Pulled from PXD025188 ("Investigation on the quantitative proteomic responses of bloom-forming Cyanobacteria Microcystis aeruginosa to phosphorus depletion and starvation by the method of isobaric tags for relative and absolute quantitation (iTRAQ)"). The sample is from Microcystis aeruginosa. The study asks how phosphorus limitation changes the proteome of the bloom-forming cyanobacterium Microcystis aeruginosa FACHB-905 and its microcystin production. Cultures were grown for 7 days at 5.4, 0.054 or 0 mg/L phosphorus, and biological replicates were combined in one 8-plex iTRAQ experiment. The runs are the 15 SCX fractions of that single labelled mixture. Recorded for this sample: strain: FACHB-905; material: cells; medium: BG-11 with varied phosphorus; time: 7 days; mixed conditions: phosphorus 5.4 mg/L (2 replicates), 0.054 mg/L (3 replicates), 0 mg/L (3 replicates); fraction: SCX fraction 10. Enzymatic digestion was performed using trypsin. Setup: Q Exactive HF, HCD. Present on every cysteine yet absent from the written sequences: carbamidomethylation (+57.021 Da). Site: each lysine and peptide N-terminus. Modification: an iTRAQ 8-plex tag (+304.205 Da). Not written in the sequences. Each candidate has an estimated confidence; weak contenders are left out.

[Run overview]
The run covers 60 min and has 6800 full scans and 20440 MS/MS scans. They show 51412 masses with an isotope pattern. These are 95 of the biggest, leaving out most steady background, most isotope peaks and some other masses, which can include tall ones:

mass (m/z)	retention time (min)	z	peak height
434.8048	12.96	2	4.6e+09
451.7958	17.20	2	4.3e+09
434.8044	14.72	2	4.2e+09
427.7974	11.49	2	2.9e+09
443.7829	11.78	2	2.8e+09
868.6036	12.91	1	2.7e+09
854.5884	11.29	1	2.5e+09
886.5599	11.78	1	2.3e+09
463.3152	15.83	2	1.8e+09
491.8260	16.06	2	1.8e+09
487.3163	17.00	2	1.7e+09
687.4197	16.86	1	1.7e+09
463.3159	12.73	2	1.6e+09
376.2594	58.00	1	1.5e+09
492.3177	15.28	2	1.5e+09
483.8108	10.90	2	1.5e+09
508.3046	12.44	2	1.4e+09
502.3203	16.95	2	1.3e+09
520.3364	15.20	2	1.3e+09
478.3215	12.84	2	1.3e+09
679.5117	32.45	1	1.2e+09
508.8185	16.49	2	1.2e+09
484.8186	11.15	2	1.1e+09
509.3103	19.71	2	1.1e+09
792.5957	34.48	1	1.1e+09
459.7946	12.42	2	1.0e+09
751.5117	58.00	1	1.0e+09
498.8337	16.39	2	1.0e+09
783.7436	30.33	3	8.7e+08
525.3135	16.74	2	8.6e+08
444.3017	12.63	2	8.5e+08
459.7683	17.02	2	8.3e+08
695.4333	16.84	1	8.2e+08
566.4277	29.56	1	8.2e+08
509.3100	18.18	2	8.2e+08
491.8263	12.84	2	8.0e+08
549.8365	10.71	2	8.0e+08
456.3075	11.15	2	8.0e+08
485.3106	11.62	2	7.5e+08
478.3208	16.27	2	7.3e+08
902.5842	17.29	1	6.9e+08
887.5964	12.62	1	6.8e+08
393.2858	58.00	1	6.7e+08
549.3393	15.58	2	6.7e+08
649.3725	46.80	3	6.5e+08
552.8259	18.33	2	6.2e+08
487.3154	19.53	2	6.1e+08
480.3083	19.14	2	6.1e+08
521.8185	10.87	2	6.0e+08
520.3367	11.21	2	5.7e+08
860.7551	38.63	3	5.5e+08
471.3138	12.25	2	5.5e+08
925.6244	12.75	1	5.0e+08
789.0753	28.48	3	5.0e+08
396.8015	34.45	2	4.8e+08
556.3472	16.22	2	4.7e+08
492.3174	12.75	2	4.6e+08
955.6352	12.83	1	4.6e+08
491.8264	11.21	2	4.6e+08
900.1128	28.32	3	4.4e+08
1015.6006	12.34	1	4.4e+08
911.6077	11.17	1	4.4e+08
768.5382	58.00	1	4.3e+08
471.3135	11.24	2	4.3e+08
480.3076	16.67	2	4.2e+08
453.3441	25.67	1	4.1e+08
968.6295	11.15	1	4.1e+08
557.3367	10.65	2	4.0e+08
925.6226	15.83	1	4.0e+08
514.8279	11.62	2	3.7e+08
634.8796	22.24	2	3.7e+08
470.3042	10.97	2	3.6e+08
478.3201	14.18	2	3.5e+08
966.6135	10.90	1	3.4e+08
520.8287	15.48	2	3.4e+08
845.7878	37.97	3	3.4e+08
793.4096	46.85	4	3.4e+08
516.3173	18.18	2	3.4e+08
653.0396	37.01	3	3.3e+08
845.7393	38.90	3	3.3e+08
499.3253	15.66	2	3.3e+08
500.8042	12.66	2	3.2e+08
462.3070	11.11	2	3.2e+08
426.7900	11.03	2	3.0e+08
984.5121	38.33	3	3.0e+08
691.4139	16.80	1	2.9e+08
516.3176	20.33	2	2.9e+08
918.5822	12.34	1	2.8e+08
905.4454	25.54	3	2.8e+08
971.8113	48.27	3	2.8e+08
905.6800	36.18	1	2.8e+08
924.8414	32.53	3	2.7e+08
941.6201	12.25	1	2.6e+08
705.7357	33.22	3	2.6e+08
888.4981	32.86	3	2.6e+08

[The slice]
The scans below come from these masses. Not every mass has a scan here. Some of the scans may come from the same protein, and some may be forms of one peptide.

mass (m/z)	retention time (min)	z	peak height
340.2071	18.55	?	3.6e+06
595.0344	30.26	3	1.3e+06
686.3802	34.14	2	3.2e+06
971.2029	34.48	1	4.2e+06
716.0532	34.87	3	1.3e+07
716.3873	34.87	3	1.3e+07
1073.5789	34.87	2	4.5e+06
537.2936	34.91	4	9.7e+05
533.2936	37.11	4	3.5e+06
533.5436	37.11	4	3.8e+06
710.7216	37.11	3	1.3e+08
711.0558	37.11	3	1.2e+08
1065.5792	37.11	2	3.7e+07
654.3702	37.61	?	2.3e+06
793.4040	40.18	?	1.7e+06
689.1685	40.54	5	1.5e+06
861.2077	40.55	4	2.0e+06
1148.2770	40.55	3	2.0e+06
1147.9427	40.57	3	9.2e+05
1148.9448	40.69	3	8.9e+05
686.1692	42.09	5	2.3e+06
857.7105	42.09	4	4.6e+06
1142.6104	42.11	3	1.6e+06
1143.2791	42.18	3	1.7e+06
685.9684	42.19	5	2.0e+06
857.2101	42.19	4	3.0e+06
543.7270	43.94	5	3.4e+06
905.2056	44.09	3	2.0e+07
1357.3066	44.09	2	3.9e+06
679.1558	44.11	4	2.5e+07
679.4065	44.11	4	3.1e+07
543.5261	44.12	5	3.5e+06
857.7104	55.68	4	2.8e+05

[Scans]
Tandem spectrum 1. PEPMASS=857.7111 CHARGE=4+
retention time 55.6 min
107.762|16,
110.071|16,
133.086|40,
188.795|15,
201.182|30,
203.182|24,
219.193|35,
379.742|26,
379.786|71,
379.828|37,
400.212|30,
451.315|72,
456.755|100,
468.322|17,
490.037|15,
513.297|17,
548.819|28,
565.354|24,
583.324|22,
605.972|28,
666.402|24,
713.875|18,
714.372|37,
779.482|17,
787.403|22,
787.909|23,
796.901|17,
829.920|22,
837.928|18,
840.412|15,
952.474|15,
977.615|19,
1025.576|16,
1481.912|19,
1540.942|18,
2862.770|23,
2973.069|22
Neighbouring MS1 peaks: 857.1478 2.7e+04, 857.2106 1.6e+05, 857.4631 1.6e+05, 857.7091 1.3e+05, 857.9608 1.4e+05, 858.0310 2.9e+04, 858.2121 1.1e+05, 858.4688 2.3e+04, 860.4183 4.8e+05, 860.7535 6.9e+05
Candidate sequences: {"DHLELIASENFTSAAVMAAQGSVLTNK via the M+2 peak": "90%"}
Source protein: Serine hydroxymethyltransferase (glyA, B0JPX8)
What each peak is:
  451.315 y1+
  565.354 y2+
  666.402 y3+
  779.482 y4+
  400.212 b4++
  456.755 b5++
  1025.576 b6+
  513.297 b6++
  548.819 b7++
  713.875 b10++
  787.403 b11++
  837.928 b12++
  952.474 b15++
  583.324 b8-H2O++
  110.071 imm. H
  714.372 b10++ isotope
  787.909 b11++ isotope

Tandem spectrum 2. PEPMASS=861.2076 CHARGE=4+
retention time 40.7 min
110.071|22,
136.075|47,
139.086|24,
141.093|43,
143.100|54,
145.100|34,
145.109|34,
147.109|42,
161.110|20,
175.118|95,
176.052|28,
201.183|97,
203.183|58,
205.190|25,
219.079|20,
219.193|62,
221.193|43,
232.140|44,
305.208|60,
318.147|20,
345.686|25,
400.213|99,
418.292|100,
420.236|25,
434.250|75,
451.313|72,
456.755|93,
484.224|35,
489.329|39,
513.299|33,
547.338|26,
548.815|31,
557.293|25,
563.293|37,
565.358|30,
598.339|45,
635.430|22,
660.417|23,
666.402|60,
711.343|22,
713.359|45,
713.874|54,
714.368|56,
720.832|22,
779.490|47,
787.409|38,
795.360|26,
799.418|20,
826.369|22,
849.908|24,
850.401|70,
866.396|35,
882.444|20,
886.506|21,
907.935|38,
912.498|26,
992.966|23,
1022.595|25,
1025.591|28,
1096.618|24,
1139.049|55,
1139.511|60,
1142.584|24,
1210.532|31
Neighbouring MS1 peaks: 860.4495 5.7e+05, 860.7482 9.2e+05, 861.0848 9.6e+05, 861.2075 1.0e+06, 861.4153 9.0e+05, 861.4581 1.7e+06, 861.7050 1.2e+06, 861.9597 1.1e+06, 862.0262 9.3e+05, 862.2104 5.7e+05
Candidate sequences: {"DHLELIASENFTSAAVM(+15.99)AAQGSVLTNK": "99%"}
Source protein: Serine hydroxymethyltransferase (glyA, B0JPX8)
What each peak is:
  451.313 y1+
  565.358 y2+
  666.402 y3+
  779.490 y4+
  1022.595 y7+
  420.236 b1+
  557.293 b2+
  799.418 b4+
  400.213 b4++
  912.498 b5+
  456.755 b5++
  1025.591 b6+
  513.299 b6++
  1096.618 b7+
  548.815 b7++
  713.874 b10++
  787.409 b11++
  318.147 internal-AVM(+15.99)
  110.071 imm. H

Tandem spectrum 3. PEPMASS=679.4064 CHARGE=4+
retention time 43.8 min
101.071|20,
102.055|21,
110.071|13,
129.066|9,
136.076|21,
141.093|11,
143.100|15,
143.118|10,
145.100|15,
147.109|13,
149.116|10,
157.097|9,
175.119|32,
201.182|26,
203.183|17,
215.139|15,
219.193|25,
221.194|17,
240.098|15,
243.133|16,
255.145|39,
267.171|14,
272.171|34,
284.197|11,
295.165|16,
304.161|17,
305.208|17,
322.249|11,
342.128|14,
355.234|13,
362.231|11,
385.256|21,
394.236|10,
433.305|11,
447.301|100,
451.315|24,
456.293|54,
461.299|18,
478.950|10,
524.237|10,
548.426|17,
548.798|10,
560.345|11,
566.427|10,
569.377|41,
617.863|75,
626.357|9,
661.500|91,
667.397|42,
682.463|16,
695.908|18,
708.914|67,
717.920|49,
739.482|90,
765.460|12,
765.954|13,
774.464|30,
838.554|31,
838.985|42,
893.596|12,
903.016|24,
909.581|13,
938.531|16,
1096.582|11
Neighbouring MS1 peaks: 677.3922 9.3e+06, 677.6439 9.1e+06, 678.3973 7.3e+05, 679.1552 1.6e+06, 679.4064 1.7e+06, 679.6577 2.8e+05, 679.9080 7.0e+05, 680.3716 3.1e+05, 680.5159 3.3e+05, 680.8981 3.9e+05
Candidate sequences: {"GVKPEDVTLEQAVGLLALPR via the M+1 peak": "99%"}
Source protein: DNA topoisomerase 1 (topA, B0JHS3)
What each peak is:
  175.119 y1+
  272.171 y2+
  385.256 y3+
  456.293 y4+
  569.377 y5+
  682.463 y6+
  739.482 y7+
  838.554 y8+
  909.581 y9+
  362.231 b1+
  461.299 b2+
  893.596 b3+
  447.301 b3++
  560.345 b5++
  617.863 b6++
  667.397 b7++
  717.920 b8++
  774.464 b9++
  838.985 b10++
  903.016 b11++
  938.531 b12++
  255.145 y2-NH3+
  708.914 b8-H2O++
  765.460 b9-H2O++
  765.954 b9-NH3++
  433.305 a2+
  157.097 internal-VG
  215.139 internal-TL
  243.133 internal-LE
  284.197 internal-GLL
  342.128 internal-PED
  355.234 internal-GLLA
  101.071 imm. Q
  102.055 imm. E

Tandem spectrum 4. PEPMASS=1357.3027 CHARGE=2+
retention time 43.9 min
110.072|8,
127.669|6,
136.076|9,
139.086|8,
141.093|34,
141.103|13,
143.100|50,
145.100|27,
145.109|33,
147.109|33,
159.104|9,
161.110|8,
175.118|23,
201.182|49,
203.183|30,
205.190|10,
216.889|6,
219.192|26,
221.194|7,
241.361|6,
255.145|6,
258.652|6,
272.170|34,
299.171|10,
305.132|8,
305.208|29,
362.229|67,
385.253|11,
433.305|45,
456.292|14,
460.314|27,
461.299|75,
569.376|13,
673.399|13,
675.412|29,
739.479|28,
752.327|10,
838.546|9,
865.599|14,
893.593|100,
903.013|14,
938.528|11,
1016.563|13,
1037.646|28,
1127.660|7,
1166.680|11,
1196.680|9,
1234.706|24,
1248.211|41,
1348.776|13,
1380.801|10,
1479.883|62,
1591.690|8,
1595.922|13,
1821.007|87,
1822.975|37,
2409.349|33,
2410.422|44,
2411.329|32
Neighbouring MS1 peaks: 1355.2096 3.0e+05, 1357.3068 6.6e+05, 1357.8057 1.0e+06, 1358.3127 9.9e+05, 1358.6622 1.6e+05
Candidate sequences: {"GVKPEDVTLEQAVGLLALPR": "99%"}
Source protein: DNA topoisomerase 1 (topA, B0JHS3)
What each peak is:
  175.118 y1+
  272.170 y2+
  385.253 y3+
  456.292 y4+
  569.376 y5+
  739.479 y7+
  838.546 y8+
  1037.646 y10+
  1166.680 y11+
  1380.801 y13+
  1479.883 y14+
  1821.007 y17+
  362.229 b1+
  461.299 b2+
  893.593 b3+
  1234.706 b6+
  903.013 b11++
  938.528 b12++
  1016.563 b14++
  255.145 y2-NH3+
  433.305 a2+
  865.599 a3+
  1348.776 p-NH3++
  299.171 internal-QAV
  305.208 intact tag

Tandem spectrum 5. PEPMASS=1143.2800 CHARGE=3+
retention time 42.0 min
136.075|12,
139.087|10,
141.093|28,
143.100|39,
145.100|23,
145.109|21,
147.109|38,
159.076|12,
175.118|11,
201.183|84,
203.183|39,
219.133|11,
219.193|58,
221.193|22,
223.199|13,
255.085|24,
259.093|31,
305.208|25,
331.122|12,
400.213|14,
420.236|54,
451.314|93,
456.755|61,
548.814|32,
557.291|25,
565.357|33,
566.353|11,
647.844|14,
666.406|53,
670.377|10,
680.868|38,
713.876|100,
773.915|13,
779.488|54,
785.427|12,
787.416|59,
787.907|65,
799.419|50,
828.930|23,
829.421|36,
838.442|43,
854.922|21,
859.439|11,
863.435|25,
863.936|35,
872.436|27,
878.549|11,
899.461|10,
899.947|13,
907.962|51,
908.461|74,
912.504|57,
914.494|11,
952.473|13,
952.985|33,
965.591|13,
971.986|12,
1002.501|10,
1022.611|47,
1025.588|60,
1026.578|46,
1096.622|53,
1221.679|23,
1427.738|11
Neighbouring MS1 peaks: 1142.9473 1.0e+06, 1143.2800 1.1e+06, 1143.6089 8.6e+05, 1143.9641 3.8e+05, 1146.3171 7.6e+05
Candidate sequences: {"DHLELIASENFTSAAVMAAQGSVLTNK via the M+2 peak": "95%"}
Source protein: Serine hydroxymethyltransferase (glyA, B0JPX8)
What each peak is:
  451.314 y1+
  565.357 y2+
  666.406 y3+
  779.488 y4+
  878.549 y5+
  965.591 y6+
  1022.611 y7+
  420.236 b1+
  557.291 b2+
  670.377 b3+
  799.419 b4+
  400.213 b4++
  912.504 b5+
  456.755 b5++
  1025.588 b6+
  1096.622 b7+
  548.814 b7++
  713.876 b10++
  787.416 b11++
  952.473 b15++
  647.844 b9-H2O++
  828.930 b12-H2O++
  829.421 b12-NH3++
  872.436 b13-H2O++
  907.962 b14-H2O++
  908.461 b14-NH3++
  159.076 internal-AS
  331.122 internal-SEN
  305.208 intact tag

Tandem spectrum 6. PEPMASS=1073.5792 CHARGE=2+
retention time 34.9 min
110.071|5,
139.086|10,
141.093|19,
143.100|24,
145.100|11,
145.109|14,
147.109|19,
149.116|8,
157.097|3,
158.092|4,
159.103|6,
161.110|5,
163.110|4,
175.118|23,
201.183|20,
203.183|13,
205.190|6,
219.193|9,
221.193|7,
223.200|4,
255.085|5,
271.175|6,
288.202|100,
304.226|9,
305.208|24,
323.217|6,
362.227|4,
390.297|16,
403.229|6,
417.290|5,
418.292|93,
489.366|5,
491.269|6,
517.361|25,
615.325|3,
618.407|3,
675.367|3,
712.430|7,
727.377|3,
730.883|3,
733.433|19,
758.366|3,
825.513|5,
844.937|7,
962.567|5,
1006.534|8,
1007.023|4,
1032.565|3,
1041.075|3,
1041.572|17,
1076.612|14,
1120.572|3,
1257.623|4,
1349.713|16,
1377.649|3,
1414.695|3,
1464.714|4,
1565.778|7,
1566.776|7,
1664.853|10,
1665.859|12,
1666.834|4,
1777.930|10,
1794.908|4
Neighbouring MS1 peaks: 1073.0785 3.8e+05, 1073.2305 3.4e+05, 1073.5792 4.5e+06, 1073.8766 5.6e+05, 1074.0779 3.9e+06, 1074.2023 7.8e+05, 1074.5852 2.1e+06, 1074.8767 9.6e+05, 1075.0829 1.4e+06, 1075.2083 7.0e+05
Candidate sequences: {"IVTDGTDNHLM(+15.99)LLDLR": "99%"}
Source protein: Serine hydroxymethyltransferase (glyA, B0JPX8)
What each peak is:
  175.118 y1+
  288.202 y2+
  403.229 y3+
  418.292 b1+
  517.361 b2+
  618.407 b3+
  733.433 b4+
  1006.534 b7+
  1120.572 b8+
  1257.623 b9+
  158.092 y1-NH3+
  271.175 y2-NH3+
  712.430 y6-CH4SO+
  825.513 y7-CH4SO+
  962.567 y8-CH4SO+
  1076.612 y9-CH4SO+
  1349.713 y12-CH4SO+
  1565.778 y14-CH4SO+
  1664.853 y15-CH4SO+
  390.297 a1+
  489.366 a2+
  1041.572 p-CH4SO++
  110.071 imm. H
  305.208 intact tag
  1566.776 y14-CH4SO+ isotope
  1665.859 y15-CH4SO+ isotope

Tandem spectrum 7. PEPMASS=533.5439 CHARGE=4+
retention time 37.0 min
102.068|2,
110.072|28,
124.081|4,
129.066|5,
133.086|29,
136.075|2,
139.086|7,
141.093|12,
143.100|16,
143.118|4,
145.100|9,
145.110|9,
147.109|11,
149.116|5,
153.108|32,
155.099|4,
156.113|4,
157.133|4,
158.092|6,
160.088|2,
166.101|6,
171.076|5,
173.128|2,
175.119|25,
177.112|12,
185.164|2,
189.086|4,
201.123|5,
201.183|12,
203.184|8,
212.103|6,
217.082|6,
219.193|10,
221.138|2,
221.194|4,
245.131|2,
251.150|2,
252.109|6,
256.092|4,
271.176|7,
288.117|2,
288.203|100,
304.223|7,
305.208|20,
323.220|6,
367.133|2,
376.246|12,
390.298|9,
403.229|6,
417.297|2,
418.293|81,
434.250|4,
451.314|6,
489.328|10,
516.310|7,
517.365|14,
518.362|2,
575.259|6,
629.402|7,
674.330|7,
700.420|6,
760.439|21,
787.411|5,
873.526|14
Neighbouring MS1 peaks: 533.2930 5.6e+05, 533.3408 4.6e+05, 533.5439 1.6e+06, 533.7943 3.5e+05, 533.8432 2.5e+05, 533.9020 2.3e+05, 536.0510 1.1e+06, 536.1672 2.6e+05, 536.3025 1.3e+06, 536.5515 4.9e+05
Candidate sequences: {"IVTDGTDNHLMLLDLR via the M+1 peak": "98%"}
Source protein: Serine hydroxymethyltransferase (glyA, B0JPX8)
What each peak is:
  175.119 y1+
  288.203 y2+
  403.229 y3+
  516.310 y4+
  629.402 y5+
  760.439 y6+
  873.526 y7+
  418.293 b1+
  517.365 b2+
  158.092 y1-NH3+
  271.176 y2-NH3+
  390.298 a1+
  173.128 internal-VT-CO
  189.086 internal-TD-CO
  201.123 internal-VT
  217.082 internal-TD
  245.131 internal-LM
  251.150 internal-HL
  252.109 internal-NH
  367.133 internal-DNH
  110.072 imm. H

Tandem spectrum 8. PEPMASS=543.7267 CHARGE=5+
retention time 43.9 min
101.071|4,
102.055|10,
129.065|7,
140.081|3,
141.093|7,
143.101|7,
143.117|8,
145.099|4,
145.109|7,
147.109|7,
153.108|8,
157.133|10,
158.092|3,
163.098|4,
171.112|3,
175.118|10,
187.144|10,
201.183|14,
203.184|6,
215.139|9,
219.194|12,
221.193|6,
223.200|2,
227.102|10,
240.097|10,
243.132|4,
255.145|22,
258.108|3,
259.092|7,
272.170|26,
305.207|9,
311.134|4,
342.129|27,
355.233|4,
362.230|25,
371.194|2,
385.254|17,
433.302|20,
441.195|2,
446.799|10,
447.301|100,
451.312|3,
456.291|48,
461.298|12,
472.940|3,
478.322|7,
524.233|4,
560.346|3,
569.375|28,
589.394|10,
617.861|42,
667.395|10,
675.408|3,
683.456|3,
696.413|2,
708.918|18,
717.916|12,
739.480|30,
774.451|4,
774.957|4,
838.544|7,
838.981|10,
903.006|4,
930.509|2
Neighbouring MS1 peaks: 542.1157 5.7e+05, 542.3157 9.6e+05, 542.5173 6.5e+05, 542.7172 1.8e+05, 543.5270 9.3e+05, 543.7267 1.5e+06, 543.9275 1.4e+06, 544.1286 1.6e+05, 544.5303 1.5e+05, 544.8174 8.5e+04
Candidate sequences: {"GVKPEDVTLEQAVGLLALPR via the M+1 peak": "99%"}
Source protein: DNA topoisomerase 1 (topA, B0JHS3)
What each peak is:
  175.118 y1+
  272.170 y2+
  385.254 y3+
  456.291 y4+
  569.375 y5+
  739.480 y7+
  838.544 y8+
  362.230 b1+
  461.298 b2+
  447.301 b3++
  560.346 b5++
  617.861 b6++
  667.395 b7++
  717.916 b8++
  774.451 b9++
  838.981 b10++
  903.006 b11++
  158.092 y1-NH3+
  255.145 y2-NH3+
  708.918 b8-H2O++
  433.302 a2+
  143.117 internal-AV-CO
  171.112 internal-AV
  187.144 internal-TL-CO
  215.139 internal-TL
  227.102 internal-PE
  240.097 internal-EQ-H2O
  243.132 internal-LE
  258.108 internal-EQ
  342.129 internal-PED
  355.233 internal-GLLA
  441.195 internal-PEDV
  101.071 imm. Q
  102.055 imm. E
  305.207 intact tag
  774.957 b9++ isotope

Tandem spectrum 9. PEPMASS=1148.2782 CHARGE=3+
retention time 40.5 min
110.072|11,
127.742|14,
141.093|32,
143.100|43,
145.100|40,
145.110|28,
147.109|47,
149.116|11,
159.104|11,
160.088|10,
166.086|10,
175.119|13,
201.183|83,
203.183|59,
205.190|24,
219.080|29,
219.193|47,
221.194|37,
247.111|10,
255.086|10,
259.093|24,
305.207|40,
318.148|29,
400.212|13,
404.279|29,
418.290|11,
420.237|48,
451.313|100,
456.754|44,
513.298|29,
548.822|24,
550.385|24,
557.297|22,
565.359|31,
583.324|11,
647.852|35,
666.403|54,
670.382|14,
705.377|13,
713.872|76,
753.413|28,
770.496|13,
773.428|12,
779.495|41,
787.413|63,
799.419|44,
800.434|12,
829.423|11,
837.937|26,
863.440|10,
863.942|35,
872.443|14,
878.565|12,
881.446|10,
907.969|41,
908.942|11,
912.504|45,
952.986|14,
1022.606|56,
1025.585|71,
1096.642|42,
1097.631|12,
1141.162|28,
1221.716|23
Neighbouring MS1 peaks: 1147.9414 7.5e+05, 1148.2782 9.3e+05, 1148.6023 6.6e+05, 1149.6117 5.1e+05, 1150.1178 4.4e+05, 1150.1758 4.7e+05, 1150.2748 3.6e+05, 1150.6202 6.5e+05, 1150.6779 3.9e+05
Candidate sequences: {"DHLELIASENFTSAAVM(+15.99)AAQGSVLTNK via the M+1 peak": "99%"}
Source protein: Serine hydroxymethyltransferase (glyA, B0JPX8)
What each peak is:
  451.313 y1+
  565.359 y2+
  666.403 y3+
  779.495 y4+
  878.565 y5+
  1022.606 y7+
  1221.716 y9+
  420.237 b1+
  557.297 b2+
  670.382 b3+
  799.419 b4+
  400.212 b4++
  912.504 b5+
  456.754 b5++
  1025.585 b6+
  513.298 b6++
  1096.642 b7+
  548.822 b7++
  713.872 b10++
  787.413 b11++
  837.937 b12++
  881.446 b13++
  583.324 b8-H2O++
  647.852 b9-H2O++
  705.377 b10-NH3++
  829.423 b12-NH3++
  872.443 b13-H2O++
  907.969 b14-H2O++
  219.080 internal-M(+15.99)A
  247.111 internal-VM(+15.99)
  318.148 internal-AVM(+15.99)
  110.072 imm. H

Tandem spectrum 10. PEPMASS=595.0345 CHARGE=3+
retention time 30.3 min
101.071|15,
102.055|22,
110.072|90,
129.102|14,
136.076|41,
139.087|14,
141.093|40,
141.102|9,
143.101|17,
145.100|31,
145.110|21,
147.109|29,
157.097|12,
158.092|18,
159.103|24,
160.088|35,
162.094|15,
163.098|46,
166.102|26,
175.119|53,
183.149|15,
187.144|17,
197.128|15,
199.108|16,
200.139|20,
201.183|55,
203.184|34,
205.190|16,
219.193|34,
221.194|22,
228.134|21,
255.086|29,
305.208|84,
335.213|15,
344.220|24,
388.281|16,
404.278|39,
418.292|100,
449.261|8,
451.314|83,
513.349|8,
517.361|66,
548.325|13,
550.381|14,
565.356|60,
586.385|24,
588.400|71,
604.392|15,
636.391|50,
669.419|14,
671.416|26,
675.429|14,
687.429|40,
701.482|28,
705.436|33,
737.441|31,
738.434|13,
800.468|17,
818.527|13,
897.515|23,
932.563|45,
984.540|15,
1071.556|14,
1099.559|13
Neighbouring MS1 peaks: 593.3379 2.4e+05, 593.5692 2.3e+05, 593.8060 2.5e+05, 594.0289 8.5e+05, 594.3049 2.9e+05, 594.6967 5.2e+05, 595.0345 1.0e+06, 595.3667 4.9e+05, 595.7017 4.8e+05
Candidate sequences: {"LVSTINITANK via the M+1 peak": "99%"}
Source protein: Serine hydroxymethyltransferase (glyA, B0JPX8)
What each peak is:
  451.314 y1+
  565.356 y2+
  636.391 y3+
  737.441 y4+
  418.292 b1+
  517.361 b2+
  604.392 b3+
  705.436 b4+
  818.527 b5+
  932.563 b6+
  548.325 y2-NH3+
  586.385 b3-H2O+
  687.429 b4-H2O+
  305.208 intact tag

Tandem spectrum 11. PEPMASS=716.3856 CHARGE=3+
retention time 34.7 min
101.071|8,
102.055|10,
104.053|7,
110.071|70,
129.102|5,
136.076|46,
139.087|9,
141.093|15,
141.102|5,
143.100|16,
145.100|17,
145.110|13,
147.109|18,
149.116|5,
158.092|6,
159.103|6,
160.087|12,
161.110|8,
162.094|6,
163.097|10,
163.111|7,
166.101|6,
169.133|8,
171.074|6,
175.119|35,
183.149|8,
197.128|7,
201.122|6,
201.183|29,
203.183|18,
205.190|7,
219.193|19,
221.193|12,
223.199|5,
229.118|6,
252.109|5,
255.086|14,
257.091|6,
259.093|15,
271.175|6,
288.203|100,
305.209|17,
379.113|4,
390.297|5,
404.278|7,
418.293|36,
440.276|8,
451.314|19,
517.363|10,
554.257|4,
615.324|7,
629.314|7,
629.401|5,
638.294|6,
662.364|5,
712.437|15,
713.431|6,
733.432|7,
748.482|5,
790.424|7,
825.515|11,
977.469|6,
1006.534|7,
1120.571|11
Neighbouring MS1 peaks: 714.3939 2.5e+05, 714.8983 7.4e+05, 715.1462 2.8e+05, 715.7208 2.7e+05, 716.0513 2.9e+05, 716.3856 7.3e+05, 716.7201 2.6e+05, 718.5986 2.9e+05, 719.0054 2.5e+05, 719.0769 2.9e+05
Candidate sequences: {"IVTDGTDNHLM(+15.99)LLDLR via the M+1 peak": "98%"}
Source protein: Serine hydroxymethyltransferase (glyA, B0JPX8)
What each peak is:
  175.119 y1+
  288.203 y2+
  629.401 y5+
  418.293 b1+
  517.363 b2+
  733.432 b4+
  1006.534 b7+
  1120.571 b8+
  629.314 b9++
  158.092 y1-NH3+
  271.175 y2-NH3+
  712.437 y6-CH4SO+
  825.515 y7-CH4SO+
  390.297 a1+
  104.053 imm. M
  110.071 imm. H
  305.209 intact tag

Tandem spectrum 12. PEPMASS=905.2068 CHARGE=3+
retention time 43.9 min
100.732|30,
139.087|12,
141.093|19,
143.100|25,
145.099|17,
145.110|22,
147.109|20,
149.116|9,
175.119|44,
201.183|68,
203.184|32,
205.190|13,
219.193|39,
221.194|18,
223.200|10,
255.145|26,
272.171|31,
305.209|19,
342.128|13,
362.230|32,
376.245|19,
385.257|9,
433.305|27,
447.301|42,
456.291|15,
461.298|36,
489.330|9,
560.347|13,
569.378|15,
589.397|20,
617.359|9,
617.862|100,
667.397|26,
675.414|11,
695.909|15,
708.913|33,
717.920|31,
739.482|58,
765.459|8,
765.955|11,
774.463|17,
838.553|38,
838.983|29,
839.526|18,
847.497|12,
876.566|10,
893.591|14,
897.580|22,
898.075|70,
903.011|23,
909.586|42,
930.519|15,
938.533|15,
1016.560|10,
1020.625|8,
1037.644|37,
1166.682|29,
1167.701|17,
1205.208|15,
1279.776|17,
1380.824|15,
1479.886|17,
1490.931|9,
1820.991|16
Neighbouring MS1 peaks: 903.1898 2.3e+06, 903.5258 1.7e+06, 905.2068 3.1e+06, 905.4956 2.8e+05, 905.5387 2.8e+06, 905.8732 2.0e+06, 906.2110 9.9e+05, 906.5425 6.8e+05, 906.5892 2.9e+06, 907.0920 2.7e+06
The same neutral mass as scan 4, in a different charge state and at about the same time. Recurring here: scan 4's y5+, y7+, y8+, y10+, y11+, y13+, y14+ and y17+.
Candidate sequences: {"GVKPEDVTLEQAVGLLALPR": "99%"}
Source protein: DNA topoisomerase 1 (topA, B0JHS3)
What each peak is:
  175.119 y1+
  272.171 y2+
  385.257 y3+
  456.291 y4+
  569.378 y5+
  739.482 y7+
  838.553 y8+
  909.586 y9+
  1037.644 y10+
  1166.682 y11+
  1279.776 y12+
  1380.824 y13+
  1479.886 y14+
  1820.991 y17+
  362.230 b1+
  461.298 b2+
  893.591 b3+
  447.301 b3++
  560.347 b5++
  617.862 b6++
  667.397 b7++
  717.920 b8++
  774.463 b9++
  838.983 b10++
  903.011 b11++
  938.533 b12++
  255.145 y2-NH3+
  1020.625 y10-NH3+
  1167.701 y19-H2O++
  876.566 b3-NH3+
  708.913 b8-H2O++
  765.459 b9-H2O++
  765.955 b9-NH3++
  433.305 a2+
  342.128 internal-PED
  305.209 intact tag

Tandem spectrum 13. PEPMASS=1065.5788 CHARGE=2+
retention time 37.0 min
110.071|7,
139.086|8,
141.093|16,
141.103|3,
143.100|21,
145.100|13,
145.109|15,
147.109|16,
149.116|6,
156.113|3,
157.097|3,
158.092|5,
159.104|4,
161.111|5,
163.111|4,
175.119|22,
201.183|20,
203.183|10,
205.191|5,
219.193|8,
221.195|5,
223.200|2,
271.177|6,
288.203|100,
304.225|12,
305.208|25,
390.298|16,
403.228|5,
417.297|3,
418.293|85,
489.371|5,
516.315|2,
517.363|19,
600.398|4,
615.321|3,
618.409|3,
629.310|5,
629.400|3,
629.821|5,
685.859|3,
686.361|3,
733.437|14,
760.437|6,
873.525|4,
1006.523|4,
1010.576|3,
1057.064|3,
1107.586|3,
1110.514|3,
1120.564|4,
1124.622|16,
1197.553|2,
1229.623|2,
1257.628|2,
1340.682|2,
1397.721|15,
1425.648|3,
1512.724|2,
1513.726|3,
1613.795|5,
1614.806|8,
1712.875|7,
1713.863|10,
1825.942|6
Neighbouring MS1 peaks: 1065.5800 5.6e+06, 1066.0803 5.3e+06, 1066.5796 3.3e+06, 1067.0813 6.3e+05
Relative to scan 6, this peptide measures about 16.00 Da lighter. Recurring here: that scan's b3+, b4+, b7+, b8+, b9+, y1+, y2+ and y3+.
Candidate sequences: {"IVTDGTDNHLMLLDLR": "99%"}
Source protein: Serine hydroxymethyltransferase (glyA, B0JPX8)
What each peak is:
  175.119 y1+
  288.203 y2+
  403.228 y3+
  516.315 y4+
  629.400 y5+
  760.437 y6+
  873.525 y7+
  1010.576 y8+
  1124.622 y9+
  1340.682 y11+
  1397.721 y12+
  1512.724 y13+
  1613.795 y14+
  1712.875 y15+
  418.293 b1+
  517.363 b2+
  618.409 b3+
  733.437 b4+
  1006.523 b7+
  1120.564 b8+
  1257.628 b9+
  629.310 b9++
  685.859 b10++
  158.092 y1-NH3+
  271.177 y2-NH3+
  1107.586 y9-NH3+
  600.398 b3-H2O+
  1825.942 b14-NH3+
  390.298 a1+
  489.371 a2+
  1057.064 p-NH3++
  110.071 imm. H
  305.208 intact tag
  686.361 b10++ isotope
  1513.726 y13+ isotope
  1614.806 y14+ isotope

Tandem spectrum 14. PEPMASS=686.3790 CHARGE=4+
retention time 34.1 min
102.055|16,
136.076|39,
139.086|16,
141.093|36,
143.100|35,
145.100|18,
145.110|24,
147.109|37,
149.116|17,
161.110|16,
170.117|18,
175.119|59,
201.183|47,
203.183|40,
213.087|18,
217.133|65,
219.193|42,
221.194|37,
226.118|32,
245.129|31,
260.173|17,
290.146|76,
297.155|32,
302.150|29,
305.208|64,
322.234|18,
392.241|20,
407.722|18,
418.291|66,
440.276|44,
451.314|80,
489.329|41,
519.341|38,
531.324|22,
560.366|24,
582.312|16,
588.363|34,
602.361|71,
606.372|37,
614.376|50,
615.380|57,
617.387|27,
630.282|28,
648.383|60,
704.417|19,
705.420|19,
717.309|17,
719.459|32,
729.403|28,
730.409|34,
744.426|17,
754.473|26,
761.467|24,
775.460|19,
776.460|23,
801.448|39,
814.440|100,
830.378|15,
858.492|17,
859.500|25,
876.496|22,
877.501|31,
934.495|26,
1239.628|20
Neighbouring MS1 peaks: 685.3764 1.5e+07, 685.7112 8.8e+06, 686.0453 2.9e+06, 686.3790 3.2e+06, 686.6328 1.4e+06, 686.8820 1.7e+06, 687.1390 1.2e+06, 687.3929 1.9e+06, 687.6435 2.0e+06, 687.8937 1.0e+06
Candidate sequences: unassigned

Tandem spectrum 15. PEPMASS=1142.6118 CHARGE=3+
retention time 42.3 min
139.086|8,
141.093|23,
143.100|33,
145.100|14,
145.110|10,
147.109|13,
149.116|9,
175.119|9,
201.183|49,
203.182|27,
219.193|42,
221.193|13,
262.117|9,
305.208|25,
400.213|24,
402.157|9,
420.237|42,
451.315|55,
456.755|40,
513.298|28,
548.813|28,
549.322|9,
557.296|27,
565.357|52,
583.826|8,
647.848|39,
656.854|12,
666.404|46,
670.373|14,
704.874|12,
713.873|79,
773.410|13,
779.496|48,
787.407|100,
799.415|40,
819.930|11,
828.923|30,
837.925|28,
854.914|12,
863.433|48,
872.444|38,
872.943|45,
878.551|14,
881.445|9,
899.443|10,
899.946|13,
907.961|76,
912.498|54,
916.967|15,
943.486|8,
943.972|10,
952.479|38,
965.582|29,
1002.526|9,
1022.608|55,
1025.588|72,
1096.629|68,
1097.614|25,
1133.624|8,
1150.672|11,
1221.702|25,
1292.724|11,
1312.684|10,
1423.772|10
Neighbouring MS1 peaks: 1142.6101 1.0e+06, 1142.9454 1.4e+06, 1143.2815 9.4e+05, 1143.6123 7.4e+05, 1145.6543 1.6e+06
Compared with scan 2, the neutral mass is about 15.99 Da lighter. Shared peaks include scan 2's b7++, b10++, b11++, y1+, y2+, y3+, y4+ and y7+.
Candidate sequences: {"DHLELIASENFTSAAVMAAQGSVLTNK": "99%"}
Source protein: Serine hydroxymethyltransferase (glyA, B0JPX8)
What each peak is:
  451.315 y1+
  565.357 y2+
  666.404 y3+
  779.496 y4+
  878.551 y5+
  965.582 y6+
  1022.608 y7+
  1150.672 y8+
  1221.702 y9+
  1292.724 y10+
  1423.772 y11+
  420.237 b1+
  557.296 b2+
  670.373 b3+
  799.415 b4+
  400.213 b4++
  912.498 b5+
  456.755 b5++
  1025.588 b6+
  513.298 b6++
  1096.629 b7+
  548.813 b7++
  1312.684 b9+
  656.854 b9++
  713.873 b10++
  787.407 b11++
  837.925 b12++
  881.445 b13++
  916.967 b14++
  952.479 b15++
  1133.624 y8-NH3+
  647.848 b9-H2O++
  704.874 b10-H2O++
  828.923 b12-H2O++
  872.444 b13-H2O++
  872.943 b13-NH3++
  907.961 b14-H2O++
  943.486 b15-H2O++
  943.972 b15-NH3++
  262.117 internal-NF
  402.157 internal-ASEN
  305.208 intact tag

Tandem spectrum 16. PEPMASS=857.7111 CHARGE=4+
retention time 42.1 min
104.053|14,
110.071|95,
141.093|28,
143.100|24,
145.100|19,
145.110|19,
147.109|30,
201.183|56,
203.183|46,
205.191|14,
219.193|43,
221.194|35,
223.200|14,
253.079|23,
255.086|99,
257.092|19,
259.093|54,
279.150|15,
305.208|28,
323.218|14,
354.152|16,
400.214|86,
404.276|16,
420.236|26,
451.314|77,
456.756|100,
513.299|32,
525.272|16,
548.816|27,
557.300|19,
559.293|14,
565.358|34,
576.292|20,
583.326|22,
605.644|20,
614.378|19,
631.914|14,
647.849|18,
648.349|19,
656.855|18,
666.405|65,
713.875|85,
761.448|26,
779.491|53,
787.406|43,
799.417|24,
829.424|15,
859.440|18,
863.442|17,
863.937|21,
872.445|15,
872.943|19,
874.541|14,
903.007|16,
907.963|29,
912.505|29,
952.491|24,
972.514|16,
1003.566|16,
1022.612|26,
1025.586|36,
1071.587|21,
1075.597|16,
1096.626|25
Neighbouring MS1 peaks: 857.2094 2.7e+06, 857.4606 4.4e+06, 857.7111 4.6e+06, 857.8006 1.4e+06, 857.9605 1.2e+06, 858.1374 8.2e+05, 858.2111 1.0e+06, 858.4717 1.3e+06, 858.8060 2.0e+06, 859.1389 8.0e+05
Candidate sequences: {"DHLELIASENFTSAAVMAAQGSVLTNK via the M+2 peak": "98%"}
Source protein: Serine hydroxymethyltransferase (glyA, B0JPX8)
What each peak is:
  451.314 y1+
  565.358 y2+
  666.405 y3+
  779.491 y4+
  1022.612 y7+
  420.236 b1+
  557.300 b2+
  279.150 b2++
  799.417 b4+
  400.214 b4++
  912.505 b5+
  456.756 b5++
  1025.586 b6+
  513.299 b6++
  1096.626 b7+
  548.816 b7++
  656.855 b9++
  713.875 b10++
  787.406 b11++
  952.491 b15++
  583.326 b8-H2O++
  647.849 b9-H2O++
  829.424 b12-NH3++
  872.445 b13-H2O++
  872.943 b13-NH3++
  907.963 b14-H2O++
  104.053 imm. M
  110.071 imm. H
  648.349 b9-H2O++ isotope

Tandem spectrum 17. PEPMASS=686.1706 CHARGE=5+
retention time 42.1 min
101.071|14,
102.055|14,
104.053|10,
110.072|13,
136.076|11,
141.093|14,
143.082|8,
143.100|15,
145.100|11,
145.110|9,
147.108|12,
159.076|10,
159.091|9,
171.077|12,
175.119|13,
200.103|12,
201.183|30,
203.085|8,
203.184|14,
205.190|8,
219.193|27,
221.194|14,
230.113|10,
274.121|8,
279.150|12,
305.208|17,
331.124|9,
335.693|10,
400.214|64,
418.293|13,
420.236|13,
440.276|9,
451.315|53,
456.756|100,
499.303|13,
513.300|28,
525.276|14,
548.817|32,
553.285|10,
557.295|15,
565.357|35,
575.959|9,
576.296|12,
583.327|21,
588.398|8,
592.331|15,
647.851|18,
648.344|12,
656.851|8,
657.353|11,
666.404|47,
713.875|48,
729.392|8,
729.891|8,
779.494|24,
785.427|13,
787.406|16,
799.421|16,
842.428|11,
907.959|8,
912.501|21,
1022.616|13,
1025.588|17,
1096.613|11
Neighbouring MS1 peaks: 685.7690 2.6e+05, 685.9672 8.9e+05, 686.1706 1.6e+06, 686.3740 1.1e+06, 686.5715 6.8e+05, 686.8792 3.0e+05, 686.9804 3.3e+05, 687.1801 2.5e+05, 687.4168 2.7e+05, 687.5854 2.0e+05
Candidate sequences: {"DHLELIASENFTSAAVMAAQGSVLTNK via the M+1 peak": "98%"}
Source protein: Serine hydroxymethyltransferase (glyA, B0JPX8)
What each peak is:
  451.315 y1+
  565.357 y2+
  666.404 y3+
  779.494 y4+
  1022.616 y7+
  420.236 b1+
  557.295 b2+
  279.150 b2++
  335.693 b3++
  799.421 b4+
  400.214 b4++
  912.501 b5+
  456.756 b5++
  1025.588 b6+
  513.300 b6++
  1096.613 b7+
  548.817 b7++
  592.331 b8++
  656.851 b9++
  713.875 b10++
  787.406 b11++
  583.327 b8-H2O++
  647.851 b9-H2O++
  907.959 b14-H2O++
  143.082 internal-AA
  159.076 internal-AS
  200.103 internal-AQ
  203.085 internal-MA
  230.113 internal-SAA
  274.121 internal-MAA
  331.124 internal-SEN
  101.071 imm. Q
  102.055 imm. E
  104.053 imm. M
  110.072 imm. H
  305.208 intact tag
  657.353 b9++ isotope

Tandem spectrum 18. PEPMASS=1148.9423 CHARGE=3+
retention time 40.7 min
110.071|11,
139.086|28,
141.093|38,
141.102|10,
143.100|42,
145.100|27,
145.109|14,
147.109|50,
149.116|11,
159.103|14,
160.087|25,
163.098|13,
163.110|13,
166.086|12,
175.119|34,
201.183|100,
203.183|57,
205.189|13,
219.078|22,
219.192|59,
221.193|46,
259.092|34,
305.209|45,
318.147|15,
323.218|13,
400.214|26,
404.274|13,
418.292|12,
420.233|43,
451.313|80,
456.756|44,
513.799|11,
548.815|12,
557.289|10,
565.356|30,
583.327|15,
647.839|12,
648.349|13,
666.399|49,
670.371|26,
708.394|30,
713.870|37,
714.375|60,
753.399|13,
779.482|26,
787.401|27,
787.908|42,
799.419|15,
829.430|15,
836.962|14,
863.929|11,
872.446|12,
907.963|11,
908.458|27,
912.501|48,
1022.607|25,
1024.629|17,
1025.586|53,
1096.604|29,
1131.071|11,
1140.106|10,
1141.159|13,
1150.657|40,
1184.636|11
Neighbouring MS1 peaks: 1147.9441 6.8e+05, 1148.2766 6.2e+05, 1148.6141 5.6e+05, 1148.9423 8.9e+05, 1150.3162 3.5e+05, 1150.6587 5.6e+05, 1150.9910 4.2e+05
Candidate sequences: {"DHLELIASENFTSAAVM(+15.99)AAQGSVLTNK via the M+3 peak": "98%"}
Source protein: Serine hydroxymethyltransferase (glyA, B0JPX8)
What each peak is:
  451.313 y1+
  565.356 y2+
  666.399 y3+
  779.482 y4+
  1022.607 y7+
  1150.657 y8+
  420.233 b1+
  557.289 b2+
  670.371 b3+
  799.419 b4+
  400.214 b4++
  912.501 b5+
  456.756 b5++
  1025.586 b6+
  1096.604 b7+
  548.815 b7++
  713.870 b10++
  787.401 b11++
  583.327 b8-H2O++
  647.839 b9-H2O++
  829.430 b12-NH3++
  872.446 b13-H2O++
  907.963 b14-H2O++
  908.458 b14-NH3++
  318.147 internal-AVM(+15.99)
  110.071 imm. H
  305.209 intact tag
  714.375 b10++ isotope
  787.908 b11++ isotope

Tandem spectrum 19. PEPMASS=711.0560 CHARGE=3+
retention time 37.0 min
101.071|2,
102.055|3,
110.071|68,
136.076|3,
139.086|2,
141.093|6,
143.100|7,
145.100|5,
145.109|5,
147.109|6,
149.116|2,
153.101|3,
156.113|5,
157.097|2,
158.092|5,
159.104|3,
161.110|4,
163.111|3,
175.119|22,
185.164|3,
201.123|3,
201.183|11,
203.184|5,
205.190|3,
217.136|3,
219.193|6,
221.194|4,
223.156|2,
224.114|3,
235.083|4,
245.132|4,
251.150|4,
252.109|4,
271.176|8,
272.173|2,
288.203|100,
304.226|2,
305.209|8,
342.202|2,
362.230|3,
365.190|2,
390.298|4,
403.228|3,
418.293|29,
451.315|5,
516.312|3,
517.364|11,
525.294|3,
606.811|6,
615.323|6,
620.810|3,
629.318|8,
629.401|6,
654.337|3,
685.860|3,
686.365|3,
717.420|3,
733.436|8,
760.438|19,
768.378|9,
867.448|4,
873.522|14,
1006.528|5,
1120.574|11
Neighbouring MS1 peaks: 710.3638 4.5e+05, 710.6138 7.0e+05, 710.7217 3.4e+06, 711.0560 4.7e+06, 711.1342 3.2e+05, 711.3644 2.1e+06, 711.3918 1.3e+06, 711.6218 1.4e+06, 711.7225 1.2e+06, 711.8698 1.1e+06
Candidate sequences: {"IVTDGTDNHLMLLDLR via the M+1 peak": "99%"}
Source protein: Serine hydroxymethyltransferase (glyA, B0JPX8)
What each peak is:
  175.119 y1+
  288.203 y2+
  403.228 y3+
  516.312 y4+
  629.401 y5+
  760.438 y6+
  873.522 y7+
  418.293 b1+
  517.364 b2+
  733.436 b4+
  1006.528 b7+
  1120.574 b8+
  629.318 b9++
  685.860 b10++
  158.092 y1-NH3+
  271.176 y2-NH3+
  620.810 b9-NH3++
  390.298 a1+
  201.123 internal-VT
  217.136 internal-LM-CO
  223.156 internal-HL-CO
  224.114 internal-NH-CO
  245.132 internal-LM
  251.150 internal-HL
  252.109 internal-NH
  342.202 internal-LLD
  365.190 internal-NHL
  110.071 imm. H
  686.365 b10++ isotope

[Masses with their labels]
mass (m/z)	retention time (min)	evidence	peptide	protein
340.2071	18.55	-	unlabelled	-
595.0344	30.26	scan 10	LVSTINITANK via the M+1 peak	glyA
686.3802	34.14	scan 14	unlabelled	-
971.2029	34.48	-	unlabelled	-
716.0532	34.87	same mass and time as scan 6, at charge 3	IVTDGTDNHLM(+15.99)LLDLR	glyA
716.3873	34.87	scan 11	IVTDGTDNHLM(+15.99)LLDLR via the M+1 peak	glyA
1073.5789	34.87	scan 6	IVTDGTDNHLM(+15.99)LLDLR	glyA
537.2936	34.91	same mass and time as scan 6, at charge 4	IVTDGTDNHLM(+15.99)LLDLR	glyA
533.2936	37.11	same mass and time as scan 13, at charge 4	IVTDGTDNHLMLLDLR	glyA
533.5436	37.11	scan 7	IVTDGTDNHLMLLDLR via the M+1 peak	glyA
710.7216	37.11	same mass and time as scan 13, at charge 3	IVTDGTDNHLMLLDLR	glyA
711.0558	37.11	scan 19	IVTDGTDNHLMLLDLR via the M+1 peak	glyA
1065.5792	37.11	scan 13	IVTDGTDNHLMLLDLR	glyA
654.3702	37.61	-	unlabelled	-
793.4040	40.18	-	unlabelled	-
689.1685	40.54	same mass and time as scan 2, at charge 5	DHLELIASENFTSAAVM(+15.99)AAQGSVLTNK	glyA
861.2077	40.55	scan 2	DHLELIASENFTSAAVM(+15.99)AAQGSVLTNK	glyA
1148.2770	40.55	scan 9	DHLELIASENFTSAAVM(+15.99)AAQGSVLTNK via the M+1 peak	glyA
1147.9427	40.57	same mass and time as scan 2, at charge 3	DHLELIASENFTSAAVM(+15.99)AAQGSVLTNK	glyA
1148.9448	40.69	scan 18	DHLELIASENFTSAAVM(+15.99)AAQGSVLTNK via the M+3 peak	glyA
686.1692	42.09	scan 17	DHLELIASENFTSAAVMAAQGSVLTNK via the M+1 peak	glyA
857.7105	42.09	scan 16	DHLELIASENFTSAAVMAAQGSVLTNK via the M+2 peak	glyA
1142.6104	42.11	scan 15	DHLELIASENFTSAAVMAAQGSVLTNK	glyA
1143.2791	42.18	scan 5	DHLELIASENFTSAAVMAAQGSVLTNK via the M+2 peak	glyA
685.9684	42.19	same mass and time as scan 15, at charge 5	DHLELIASENFTSAAVMAAQGSVLTNK	glyA
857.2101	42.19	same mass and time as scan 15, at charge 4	DHLELIASENFTSAAVMAAQGSVLTNK	glyA
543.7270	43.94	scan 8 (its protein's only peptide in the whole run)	GVKPEDVTLEQAVGLLALPR via the M+1 peak	topA (rests on one peptide)
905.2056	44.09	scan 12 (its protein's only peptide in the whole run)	GVKPEDVTLEQAVGLLALPR	topA (rests on one peptide)
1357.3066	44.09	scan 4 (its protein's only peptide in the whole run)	GVKPEDVTLEQAVGLLALPR	topA (rests on one peptide)
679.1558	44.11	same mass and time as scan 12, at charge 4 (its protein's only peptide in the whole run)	GVKPEDVTLEQAVGLLALPR	topA (rests on one peptide)
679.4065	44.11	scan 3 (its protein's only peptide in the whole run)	GVKPEDVTLEQAVGLLALPR via the M+1 peak	topA (rests on one peptide)
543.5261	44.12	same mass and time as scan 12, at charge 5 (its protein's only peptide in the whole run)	GVKPEDVTLEQAVGLLALPR	topA (rests on one peptide)
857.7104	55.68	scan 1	DHLELIASENFTSAAVMAAQGSVLTNK via the M+2 peak	glyA

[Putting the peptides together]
- Scans 1, 2, 5, 6, 7, 9, 10, 11, 13, 15, 16, 17, 18 and 19: 3 peptides of Serine hydroxymethyltransferase (glyA, B0JPX8). These scans cover residues 29-55, 309-324 and 336-346 of its 427 residues.